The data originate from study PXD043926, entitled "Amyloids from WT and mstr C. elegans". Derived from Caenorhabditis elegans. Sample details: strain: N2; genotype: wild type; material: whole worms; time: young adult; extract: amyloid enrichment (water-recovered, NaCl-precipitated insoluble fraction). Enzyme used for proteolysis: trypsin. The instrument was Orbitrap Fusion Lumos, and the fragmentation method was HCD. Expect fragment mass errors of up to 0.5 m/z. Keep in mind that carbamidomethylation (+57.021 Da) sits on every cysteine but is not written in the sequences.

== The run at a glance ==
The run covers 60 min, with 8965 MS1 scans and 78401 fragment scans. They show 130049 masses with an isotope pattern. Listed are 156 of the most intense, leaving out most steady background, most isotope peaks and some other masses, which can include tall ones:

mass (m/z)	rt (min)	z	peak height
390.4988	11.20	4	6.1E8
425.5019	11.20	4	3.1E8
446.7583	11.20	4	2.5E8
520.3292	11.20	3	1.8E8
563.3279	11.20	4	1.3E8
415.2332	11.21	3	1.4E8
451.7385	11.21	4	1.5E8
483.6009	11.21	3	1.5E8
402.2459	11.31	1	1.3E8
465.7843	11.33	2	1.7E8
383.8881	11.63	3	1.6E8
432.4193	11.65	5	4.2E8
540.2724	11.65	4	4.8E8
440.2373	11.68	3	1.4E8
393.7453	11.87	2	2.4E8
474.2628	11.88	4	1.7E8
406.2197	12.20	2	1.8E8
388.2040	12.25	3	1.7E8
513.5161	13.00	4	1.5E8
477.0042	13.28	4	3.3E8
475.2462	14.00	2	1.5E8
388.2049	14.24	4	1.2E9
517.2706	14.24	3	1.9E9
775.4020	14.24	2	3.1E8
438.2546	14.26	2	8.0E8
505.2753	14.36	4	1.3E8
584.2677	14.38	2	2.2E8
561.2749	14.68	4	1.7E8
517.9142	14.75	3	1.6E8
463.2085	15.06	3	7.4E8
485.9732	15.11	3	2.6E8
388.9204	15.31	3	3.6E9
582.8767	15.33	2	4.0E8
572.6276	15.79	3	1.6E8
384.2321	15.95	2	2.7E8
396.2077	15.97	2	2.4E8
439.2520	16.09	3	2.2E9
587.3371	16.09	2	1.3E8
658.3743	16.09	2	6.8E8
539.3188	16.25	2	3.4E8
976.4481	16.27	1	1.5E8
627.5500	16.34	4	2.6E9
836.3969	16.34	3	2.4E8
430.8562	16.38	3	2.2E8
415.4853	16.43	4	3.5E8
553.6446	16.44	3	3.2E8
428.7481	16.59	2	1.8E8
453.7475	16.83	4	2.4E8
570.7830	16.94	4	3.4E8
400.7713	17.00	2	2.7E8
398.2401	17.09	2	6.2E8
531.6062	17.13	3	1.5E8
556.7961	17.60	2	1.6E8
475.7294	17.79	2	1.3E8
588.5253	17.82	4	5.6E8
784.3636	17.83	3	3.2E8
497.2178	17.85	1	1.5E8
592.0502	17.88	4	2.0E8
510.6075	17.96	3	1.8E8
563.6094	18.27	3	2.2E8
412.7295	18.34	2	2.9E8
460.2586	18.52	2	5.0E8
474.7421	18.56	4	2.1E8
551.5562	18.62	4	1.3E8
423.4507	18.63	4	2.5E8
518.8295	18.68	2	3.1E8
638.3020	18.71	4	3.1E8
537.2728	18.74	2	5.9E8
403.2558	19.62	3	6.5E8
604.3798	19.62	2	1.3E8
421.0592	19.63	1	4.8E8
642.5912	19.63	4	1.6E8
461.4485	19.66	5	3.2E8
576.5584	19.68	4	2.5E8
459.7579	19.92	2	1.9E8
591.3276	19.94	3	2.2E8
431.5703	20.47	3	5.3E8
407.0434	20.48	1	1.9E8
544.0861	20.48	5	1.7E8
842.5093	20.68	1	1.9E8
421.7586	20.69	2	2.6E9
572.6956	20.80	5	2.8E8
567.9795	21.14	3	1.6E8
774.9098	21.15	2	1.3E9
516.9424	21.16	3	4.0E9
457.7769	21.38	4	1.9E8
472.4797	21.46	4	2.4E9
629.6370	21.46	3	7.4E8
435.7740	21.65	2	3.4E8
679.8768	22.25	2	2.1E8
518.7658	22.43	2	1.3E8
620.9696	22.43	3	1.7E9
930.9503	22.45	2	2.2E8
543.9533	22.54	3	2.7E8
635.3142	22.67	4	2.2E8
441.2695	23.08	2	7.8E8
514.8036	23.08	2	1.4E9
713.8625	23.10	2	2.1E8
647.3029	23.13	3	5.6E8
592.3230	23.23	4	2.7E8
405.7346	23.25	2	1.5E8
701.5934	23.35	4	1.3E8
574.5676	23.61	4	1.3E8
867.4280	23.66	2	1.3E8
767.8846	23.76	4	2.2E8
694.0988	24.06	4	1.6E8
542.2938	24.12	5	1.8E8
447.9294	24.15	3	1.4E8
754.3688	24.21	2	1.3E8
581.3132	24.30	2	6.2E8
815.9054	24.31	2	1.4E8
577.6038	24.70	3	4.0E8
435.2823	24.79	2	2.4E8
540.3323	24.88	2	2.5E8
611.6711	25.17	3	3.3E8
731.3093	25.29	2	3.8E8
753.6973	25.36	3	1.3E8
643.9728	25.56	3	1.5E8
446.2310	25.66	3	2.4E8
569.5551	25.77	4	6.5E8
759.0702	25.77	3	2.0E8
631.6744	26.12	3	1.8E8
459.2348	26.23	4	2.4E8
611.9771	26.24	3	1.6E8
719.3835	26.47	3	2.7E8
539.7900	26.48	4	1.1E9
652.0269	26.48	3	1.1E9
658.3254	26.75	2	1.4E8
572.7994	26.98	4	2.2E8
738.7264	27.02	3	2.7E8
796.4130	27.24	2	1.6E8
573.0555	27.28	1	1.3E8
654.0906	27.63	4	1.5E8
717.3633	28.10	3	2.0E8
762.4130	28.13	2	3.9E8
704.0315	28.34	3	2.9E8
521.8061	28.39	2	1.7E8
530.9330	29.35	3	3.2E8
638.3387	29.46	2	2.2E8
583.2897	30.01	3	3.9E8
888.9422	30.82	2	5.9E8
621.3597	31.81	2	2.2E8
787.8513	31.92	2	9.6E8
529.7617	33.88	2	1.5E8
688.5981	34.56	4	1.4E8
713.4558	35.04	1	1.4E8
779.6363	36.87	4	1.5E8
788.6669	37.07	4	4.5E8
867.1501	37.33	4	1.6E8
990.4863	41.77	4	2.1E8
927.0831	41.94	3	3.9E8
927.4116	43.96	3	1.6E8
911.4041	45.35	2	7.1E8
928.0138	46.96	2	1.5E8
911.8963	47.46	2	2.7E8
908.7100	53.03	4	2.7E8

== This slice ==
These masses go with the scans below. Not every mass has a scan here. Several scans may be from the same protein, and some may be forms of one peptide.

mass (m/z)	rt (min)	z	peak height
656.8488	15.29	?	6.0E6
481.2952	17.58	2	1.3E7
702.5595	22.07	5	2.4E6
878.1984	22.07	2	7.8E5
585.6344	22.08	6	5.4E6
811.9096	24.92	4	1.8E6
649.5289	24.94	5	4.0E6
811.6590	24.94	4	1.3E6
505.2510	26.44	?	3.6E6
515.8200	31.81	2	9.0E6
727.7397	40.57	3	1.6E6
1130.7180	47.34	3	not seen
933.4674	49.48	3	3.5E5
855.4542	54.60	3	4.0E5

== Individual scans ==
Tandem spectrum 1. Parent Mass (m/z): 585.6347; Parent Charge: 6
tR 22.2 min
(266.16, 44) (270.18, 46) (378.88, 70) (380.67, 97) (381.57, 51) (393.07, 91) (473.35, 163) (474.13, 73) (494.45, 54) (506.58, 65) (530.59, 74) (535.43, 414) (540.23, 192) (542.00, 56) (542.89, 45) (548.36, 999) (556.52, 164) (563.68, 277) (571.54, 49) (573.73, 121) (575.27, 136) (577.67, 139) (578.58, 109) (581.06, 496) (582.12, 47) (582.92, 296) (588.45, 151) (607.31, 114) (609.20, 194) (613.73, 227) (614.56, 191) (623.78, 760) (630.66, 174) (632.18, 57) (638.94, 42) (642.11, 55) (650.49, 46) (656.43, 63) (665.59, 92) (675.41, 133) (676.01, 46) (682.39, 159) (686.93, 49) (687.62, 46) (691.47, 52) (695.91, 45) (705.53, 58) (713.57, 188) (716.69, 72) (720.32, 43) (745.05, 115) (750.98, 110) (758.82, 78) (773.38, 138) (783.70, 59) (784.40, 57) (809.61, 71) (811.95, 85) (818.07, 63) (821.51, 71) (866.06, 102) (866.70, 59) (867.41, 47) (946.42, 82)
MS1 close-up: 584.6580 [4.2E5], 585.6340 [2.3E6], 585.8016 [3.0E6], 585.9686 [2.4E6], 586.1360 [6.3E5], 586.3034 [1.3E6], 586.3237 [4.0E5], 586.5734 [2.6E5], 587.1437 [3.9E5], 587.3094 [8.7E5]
Peak identities: b2 266.16, y6++ 380.67, y15+++ or a5 548.36, y10++ 581.06, precursor-H2O^6 582.92, b16+++ 623.78, b20+++ 750.98, b7 784.40, y15++ 821.51, b15++ 866.06, y8 946.42
Peptide call: HKNVPAHCSPAFRDIHPGDLVTIGECRPLSK (0.90)

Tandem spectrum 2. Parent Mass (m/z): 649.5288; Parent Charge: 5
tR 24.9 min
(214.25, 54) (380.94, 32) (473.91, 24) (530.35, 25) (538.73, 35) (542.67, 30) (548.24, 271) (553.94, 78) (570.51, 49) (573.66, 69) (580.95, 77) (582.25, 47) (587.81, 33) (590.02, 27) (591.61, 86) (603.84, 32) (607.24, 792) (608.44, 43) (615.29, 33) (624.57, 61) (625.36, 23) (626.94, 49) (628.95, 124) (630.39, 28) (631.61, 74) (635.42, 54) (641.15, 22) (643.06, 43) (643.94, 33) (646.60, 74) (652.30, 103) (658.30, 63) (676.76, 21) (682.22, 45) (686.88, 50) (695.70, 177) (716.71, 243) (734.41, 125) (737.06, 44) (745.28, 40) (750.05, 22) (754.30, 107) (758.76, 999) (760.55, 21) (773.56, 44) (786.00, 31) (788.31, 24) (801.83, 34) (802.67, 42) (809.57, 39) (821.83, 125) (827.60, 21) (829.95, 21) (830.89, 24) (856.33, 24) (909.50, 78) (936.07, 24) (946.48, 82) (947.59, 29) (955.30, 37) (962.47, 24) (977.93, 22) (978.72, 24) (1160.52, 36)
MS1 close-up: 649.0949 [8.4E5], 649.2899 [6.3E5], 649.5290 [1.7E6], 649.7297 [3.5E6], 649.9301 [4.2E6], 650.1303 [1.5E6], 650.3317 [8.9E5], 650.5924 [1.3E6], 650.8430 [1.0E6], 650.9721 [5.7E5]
Peak identities: b2 214.25, y15+++ 548.24, b19+++ 695.70, y6 760.55, y15++ 821.83, y8 946.48, y8 isotope 947.59, y10 1160.52
Peptide call: NVPAHCSPAFRDIHPGDLVTIGECRPLSK (0.90)

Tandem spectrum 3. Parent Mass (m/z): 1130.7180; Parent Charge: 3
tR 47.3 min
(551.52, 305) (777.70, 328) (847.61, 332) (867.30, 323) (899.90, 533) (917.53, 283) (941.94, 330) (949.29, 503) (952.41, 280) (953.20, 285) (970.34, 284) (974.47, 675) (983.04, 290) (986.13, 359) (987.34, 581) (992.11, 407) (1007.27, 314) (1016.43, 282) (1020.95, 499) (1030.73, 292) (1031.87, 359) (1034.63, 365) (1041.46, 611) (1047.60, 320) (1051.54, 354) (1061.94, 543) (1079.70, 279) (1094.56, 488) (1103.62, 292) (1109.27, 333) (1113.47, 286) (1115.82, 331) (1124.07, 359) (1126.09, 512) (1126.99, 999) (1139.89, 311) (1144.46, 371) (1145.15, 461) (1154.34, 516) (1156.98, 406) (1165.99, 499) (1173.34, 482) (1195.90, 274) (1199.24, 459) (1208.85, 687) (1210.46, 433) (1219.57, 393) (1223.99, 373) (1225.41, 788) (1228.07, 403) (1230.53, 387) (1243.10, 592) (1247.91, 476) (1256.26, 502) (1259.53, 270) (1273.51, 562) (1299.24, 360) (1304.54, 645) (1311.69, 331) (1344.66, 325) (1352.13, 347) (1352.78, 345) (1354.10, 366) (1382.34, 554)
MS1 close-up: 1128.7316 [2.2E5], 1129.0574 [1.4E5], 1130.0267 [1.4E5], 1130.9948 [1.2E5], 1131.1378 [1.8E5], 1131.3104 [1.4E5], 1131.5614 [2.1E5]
Peak identities: none made
Peptide call: unknown

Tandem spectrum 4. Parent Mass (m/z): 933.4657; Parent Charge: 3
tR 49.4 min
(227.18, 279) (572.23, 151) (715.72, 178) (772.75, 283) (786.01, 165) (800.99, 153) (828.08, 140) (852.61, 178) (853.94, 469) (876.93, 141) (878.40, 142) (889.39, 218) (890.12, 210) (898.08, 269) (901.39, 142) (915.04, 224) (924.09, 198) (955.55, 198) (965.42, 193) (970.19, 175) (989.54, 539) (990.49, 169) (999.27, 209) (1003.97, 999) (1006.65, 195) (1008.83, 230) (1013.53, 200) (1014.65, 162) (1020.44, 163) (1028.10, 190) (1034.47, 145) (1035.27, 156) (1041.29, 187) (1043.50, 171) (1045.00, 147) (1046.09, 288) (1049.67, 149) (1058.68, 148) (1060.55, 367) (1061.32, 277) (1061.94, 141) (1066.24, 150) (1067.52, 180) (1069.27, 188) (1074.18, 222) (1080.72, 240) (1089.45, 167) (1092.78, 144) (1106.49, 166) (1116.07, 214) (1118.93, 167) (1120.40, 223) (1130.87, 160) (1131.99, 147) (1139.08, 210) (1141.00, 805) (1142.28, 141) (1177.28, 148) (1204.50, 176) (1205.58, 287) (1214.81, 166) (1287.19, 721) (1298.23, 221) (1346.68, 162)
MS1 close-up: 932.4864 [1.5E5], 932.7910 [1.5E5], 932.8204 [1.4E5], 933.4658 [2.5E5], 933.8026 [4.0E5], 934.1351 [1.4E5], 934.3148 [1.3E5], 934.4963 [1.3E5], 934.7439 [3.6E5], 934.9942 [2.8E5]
Peak identities: b2 227.18, y5-H2O 572.23, y15++ 772.75, y16++ 853.94, y17++ 889.39, y10 989.54, y10 isotope 990.49, y19++ 1003.97, y11-NH3 1043.50, y11 1060.55, y21++ 1141.00, y22++ 1205.58
Peptide call: LLYECNPMAYIIEQAGGLATTGKER (0.90)

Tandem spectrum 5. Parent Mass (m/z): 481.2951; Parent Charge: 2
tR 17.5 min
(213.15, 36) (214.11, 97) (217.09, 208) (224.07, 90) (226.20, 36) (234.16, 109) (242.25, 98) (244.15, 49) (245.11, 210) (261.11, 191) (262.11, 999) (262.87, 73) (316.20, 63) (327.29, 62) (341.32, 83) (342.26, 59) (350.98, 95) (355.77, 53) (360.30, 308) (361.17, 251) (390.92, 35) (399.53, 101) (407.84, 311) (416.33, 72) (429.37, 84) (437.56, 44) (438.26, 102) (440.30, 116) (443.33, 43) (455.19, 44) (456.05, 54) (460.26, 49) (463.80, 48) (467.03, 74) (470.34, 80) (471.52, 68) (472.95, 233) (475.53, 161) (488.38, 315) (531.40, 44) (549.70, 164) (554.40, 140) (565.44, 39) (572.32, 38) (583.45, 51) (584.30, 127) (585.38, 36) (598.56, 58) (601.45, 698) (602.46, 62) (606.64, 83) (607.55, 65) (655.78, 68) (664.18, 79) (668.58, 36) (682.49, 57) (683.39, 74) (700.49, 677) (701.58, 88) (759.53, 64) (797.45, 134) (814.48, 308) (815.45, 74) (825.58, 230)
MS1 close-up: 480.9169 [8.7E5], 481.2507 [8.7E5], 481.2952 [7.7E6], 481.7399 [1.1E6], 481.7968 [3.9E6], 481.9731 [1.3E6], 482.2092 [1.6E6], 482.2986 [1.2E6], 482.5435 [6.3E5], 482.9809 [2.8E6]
Peak identities: a2 234.16, b2-NH3 245.11, y2 261.11, b2 262.11, y6++ 350.98, y3 360.30, b3 361.17, y7++ 407.84, y4-H2O 470.34, y4 488.38, b5-H2O or y5-NH3 584.30, y5 601.45, y6-H2O 682.49, y6 700.49, y6 isotope 701.58, b7-H2O or y7-NH3 797.45, y7 814.48
Peptide call: FNVLKVNK (0.99)

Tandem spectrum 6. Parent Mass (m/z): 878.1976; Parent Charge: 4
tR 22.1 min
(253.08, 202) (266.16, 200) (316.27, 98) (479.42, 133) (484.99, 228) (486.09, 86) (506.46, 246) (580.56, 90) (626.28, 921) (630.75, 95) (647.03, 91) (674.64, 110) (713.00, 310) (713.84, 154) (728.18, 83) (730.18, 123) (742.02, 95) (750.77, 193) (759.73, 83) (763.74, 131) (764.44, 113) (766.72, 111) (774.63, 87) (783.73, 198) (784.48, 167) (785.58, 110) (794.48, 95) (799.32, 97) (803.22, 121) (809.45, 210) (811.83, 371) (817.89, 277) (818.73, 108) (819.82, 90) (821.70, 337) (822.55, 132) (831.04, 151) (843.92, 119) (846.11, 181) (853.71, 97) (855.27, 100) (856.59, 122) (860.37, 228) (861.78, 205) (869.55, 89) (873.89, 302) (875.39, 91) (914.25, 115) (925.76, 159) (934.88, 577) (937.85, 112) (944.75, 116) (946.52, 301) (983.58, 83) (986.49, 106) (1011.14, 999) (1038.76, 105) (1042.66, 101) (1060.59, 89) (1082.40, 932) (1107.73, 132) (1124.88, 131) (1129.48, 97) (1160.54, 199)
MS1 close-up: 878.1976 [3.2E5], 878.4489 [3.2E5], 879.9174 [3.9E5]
Peak identities: b2 266.16, b4 479.42, b19+++ 713.00, b7 784.48, b7 isotope 785.58, b14++ 809.45, y15++ 821.70, b16++ 934.88, y8 946.52, y27+++ 1011.14, y19++ 1082.40, y10 1160.54
Peptide call: HKNVPAHCSPAFRDIHPGDLVTIGECRPLSK isolated at M+1 (0.98)

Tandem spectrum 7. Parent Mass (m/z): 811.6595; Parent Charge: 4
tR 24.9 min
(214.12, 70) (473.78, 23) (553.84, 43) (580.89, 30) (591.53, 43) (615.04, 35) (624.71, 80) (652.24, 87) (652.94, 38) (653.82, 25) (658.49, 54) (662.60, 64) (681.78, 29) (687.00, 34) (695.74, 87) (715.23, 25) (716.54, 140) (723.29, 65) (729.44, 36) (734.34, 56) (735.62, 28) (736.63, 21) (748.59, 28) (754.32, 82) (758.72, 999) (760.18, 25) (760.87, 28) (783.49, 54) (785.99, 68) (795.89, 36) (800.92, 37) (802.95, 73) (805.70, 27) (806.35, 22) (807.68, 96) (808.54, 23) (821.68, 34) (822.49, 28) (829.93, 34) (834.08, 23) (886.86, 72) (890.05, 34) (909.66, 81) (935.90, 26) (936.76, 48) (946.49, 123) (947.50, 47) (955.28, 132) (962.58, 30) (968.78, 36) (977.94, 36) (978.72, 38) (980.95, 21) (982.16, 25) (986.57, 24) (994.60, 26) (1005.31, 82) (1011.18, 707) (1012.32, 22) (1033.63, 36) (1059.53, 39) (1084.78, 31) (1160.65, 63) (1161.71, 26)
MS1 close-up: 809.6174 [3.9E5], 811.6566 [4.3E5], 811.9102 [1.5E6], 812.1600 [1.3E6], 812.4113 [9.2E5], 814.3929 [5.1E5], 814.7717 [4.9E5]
Same neutral mass as scan 2, in a different charge state and at about the same time. The peaks in common include scan 2's b2, b19+++, y8, y10 and y15++.
Peak identities: b2 214.12, b19+++ 695.74, y15++ 821.68, y16++ 890.05, y8 946.49, y8 isotope 947.50, y25+++ 955.28, y27-NH3+++ or y27-H2O+++ 1005.31, y27+++ 1011.18, y9 1059.53, y10 1160.65, y10 isotope 1161.71
Peptide call: NVPAHCSPAFRDIHPGDLVTIGECRPLSK (0.90)

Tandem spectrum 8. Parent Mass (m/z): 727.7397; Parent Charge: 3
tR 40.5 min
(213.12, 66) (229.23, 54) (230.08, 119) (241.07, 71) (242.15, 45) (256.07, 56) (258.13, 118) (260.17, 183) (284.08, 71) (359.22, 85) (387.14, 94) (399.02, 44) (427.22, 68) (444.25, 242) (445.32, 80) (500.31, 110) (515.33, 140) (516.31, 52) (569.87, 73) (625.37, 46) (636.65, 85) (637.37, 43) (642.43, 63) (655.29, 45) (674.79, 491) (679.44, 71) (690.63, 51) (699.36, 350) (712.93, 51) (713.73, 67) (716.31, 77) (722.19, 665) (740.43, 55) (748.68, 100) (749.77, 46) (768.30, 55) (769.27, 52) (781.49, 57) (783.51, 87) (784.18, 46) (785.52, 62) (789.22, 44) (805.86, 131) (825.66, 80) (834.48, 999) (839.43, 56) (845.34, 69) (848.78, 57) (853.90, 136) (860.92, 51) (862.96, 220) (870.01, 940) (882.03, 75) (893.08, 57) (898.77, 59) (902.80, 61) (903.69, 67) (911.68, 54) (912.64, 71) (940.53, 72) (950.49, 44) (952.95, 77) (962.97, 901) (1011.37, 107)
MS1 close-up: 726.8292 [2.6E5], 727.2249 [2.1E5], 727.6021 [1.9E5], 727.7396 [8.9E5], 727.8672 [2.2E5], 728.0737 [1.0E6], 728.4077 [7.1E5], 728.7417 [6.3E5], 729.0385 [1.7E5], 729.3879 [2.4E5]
Peak identities: a2 230.08, b2 258.13, y2 260.17, y3 359.22, b3 444.25, b3 isotope 445.32, y5 515.33, y5 isotope 516.31, y19+++ 674.79, y13++ 699.36, y14++ 748.68, b7-NH3 768.30, b14++ 783.51, y15++ 805.86, b16-NH3++ or b16-H2O++ 853.90, y17++ 870.01, y18++ 962.97, y19++ 1011.37
Peptide call: CPWAGNVPIRGMILTGVVLK (0.99)

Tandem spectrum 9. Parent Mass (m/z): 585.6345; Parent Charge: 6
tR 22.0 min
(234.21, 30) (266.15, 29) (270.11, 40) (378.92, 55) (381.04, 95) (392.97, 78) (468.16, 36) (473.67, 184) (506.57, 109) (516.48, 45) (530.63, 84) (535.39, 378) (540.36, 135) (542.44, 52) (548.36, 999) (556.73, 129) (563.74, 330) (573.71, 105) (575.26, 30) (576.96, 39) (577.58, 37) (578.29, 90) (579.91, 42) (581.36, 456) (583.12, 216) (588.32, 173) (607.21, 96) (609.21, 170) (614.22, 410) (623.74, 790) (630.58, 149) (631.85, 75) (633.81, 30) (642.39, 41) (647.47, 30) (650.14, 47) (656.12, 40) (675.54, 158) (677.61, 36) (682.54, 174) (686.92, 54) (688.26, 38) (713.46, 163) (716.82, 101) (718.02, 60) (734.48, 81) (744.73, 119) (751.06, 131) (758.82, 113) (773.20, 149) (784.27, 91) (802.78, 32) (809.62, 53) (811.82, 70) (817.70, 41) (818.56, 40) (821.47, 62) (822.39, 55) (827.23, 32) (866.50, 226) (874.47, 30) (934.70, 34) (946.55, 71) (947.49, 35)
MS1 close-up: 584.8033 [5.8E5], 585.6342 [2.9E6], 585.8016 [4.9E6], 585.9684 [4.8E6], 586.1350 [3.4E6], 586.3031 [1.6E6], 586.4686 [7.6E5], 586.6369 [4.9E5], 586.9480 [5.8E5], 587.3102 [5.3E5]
The same precursor as scan 1 and at about the same time. Shared peaks include scan 1's b2, b16+++, b20+++, y6++ and y15++.
Peak identities: y2 234.21, b2 266.15, y6++ 381.04, y8++ 473.67, y9++ 530.63, y15+++ or a5 548.36, b16+++ 623.74, y11++ 630.58, b6 647.47, b20+++ 751.06, y14++ 773.20, y15++ 821.47, b16++ 934.70
Peptide call: HKNVPAHCSPAFRDIHPGDLVTIGECRPLSK (0.99)

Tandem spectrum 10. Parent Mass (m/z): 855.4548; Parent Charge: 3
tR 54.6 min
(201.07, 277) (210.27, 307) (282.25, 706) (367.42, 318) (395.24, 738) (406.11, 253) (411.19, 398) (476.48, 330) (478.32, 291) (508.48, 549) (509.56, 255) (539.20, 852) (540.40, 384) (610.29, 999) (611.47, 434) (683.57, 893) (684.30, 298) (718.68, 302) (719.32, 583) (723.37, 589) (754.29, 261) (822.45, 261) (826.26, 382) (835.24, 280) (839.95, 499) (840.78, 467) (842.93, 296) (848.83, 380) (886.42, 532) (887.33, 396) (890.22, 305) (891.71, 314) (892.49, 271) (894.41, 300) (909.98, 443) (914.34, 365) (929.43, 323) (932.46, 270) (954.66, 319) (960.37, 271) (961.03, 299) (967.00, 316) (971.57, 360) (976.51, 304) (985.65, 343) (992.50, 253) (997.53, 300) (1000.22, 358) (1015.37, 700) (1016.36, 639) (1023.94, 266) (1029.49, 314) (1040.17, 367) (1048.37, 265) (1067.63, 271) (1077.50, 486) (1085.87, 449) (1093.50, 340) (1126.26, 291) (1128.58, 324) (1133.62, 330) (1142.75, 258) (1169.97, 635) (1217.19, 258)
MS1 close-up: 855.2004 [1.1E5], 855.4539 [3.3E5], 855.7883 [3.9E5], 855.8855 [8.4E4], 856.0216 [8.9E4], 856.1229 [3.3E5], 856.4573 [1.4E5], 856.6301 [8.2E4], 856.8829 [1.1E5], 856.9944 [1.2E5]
Peak identities: b3 282.25, b4 395.24, y3 411.19, b5 or y8++ 508.48, y4 539.20, y4 isotope 540.40, y5 610.29, y5 isotope 611.47, b13++ 683.57, y6 723.37, b16++ 839.95, y7 886.42, y8 1015.37, y18++ 1029.49, b20++ 1077.50, y19++ 1085.87, y9 1128.58
Peptide call: APIILGSKLDVEEALEYLAKYDN (0.99)

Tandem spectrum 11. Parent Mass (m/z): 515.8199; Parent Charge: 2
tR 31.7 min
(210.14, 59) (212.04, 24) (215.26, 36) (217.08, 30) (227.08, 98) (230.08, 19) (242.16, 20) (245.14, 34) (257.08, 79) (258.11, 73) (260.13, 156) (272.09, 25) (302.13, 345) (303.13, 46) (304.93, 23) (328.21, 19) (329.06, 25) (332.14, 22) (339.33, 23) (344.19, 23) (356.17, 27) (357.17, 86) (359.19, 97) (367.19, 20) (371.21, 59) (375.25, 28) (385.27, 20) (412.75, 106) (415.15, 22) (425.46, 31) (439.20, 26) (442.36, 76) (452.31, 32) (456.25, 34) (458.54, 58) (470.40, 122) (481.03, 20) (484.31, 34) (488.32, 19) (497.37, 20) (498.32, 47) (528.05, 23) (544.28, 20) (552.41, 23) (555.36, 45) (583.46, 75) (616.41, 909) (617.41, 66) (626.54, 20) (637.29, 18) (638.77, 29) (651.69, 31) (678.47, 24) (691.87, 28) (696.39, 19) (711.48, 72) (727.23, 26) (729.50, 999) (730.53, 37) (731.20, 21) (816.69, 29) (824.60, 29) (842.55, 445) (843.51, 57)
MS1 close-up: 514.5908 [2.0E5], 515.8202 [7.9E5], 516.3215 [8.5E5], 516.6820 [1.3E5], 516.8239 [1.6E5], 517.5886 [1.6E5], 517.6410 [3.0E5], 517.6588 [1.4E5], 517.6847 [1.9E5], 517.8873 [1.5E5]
Peak identities: y2-H2O 242.16, y2 260.13, b3 302.13, y3 359.19, y8-H2O++ 412.75, b4 415.15, y5-H2O 497.37, b6-H2O 555.36, y6 616.41, y6 isotope 617.41, y7-H2O 711.48, y7 729.50, y7 isotope 730.53, y8-H2O 824.60, y8 842.55, y8 isotope 843.51
Peptide call: GMILTGVVLK (0.99)

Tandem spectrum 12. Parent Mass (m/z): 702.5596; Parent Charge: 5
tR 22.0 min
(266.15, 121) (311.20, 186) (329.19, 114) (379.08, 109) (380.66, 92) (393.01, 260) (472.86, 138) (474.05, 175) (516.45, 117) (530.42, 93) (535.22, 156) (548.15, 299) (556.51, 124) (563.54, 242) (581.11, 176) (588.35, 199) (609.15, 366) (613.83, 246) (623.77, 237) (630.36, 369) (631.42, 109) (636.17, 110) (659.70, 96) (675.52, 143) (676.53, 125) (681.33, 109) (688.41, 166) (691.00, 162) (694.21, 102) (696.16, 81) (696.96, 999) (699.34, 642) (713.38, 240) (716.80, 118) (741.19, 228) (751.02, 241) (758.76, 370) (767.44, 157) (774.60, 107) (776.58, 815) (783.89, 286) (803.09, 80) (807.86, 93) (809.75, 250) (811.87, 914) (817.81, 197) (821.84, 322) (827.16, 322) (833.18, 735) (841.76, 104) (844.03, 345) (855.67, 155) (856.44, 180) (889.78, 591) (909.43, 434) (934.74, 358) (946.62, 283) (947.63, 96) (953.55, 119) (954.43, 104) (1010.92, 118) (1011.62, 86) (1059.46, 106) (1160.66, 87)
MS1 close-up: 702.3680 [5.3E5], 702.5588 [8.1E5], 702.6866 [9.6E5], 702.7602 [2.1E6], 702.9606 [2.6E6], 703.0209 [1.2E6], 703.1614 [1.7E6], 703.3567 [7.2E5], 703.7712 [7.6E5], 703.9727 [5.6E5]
Same neutral mass as scan 9, in a different charge state and at about the same time. Shared peaks include scan 9's b2, b16++, y9++ and y15++.
Peak identities: b2 266.15, y3-H2O 329.19, b7++ 393.01, b8++ 472.86, b9++ 516.45, y9++ 530.42, y11++ or b6-NH3 630.36, precursor-H2O^5 699.34, b7-NH3 767.44, y15++ 821.84, y22+++ 827.16, y16++ or y7 889.78, y24+++ 909.43, b16++ 934.74, y8 or y17++ 946.62, b18++ 1011.62, y9 1059.46, y10 1160.66
Peptide call: HKNVPAHCSPAFRDIHPGDLVTIGECRPLSK (0.99)

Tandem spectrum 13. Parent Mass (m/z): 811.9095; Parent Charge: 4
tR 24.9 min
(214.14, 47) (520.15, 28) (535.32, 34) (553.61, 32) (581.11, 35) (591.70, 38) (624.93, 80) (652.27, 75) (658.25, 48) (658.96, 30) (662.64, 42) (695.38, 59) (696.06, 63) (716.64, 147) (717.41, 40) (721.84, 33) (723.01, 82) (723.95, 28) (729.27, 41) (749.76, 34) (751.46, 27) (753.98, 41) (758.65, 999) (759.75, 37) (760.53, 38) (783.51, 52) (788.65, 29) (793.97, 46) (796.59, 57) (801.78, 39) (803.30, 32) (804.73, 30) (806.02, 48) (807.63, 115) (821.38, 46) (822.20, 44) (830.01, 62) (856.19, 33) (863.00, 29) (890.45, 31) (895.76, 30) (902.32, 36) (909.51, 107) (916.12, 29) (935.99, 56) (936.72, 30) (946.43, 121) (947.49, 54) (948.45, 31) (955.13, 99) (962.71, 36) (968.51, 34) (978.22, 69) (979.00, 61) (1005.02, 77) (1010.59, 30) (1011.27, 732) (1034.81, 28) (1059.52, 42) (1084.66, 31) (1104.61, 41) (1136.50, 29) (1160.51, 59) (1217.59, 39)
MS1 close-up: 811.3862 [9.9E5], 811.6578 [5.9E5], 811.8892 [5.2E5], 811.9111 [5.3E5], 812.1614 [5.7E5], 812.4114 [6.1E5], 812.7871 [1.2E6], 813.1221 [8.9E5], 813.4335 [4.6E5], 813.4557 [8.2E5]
Peak identities: b2 214.14, b17+++ 624.93, b20-H2O+++ 723.01, y24+++ 909.51, y8 946.43, y8 isotope 947.49, y25+++ 955.13, y27+++ 1011.27, y9 1059.52, y10 1160.51
Peptide call: NVPAHCSPAFRDIHPGDLVTIGECRPLSK isolated at M+1 (0.99)

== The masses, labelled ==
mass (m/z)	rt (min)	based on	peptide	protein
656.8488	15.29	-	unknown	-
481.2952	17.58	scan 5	FNVLKVNK	rps-11
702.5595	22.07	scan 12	HKNVPAHCSPAFRDIHPGDLVTIGECRPLSK	rps-11
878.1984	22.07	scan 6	HKNVPAHCSPAFRDIHPGDLVTIGECRPLSK isolated at M+1	rps-11
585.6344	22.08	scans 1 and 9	HKNVPAHCSPAFRDIHPGDLVTIGECRPLSK	rps-11
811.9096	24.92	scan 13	NVPAHCSPAFRDIHPGDLVTIGECRPLSK isolated at M+1	rps-11
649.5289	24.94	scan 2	NVPAHCSPAFRDIHPGDLVTIGECRPLSK	rps-11
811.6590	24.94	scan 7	NVPAHCSPAFRDIHPGDLVTIGECRPLSK	rps-11
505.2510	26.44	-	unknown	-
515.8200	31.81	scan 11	GMILTGVVLK	rps-11
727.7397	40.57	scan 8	CPWAGNVPIRGMILTGVVLK	rps-11
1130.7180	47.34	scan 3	unknown	-
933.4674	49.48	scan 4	LLYECNPMAYIIEQAGGLATTGKER	fbp-1
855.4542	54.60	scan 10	APIILGSKLDVEEALEYLAKYDN	fbp-1

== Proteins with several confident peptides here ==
- Scans 1, 2, 5, 6, 7, 8, 9, 11, 12 and 13: 5 peptides of Small ribosomal subunit protein uS17 (rps-11, Q20206). These scans cover residues 57-76, 103-133 and 137-144 of its 155 residues.
- Scans 4 and 10: 2 peptides of Fructose-1,6-bisphosphatase isozyme 2 (fbp-1, G5EBJ7). These scans cover residues 282-306 and 319-341 of its 341 residues.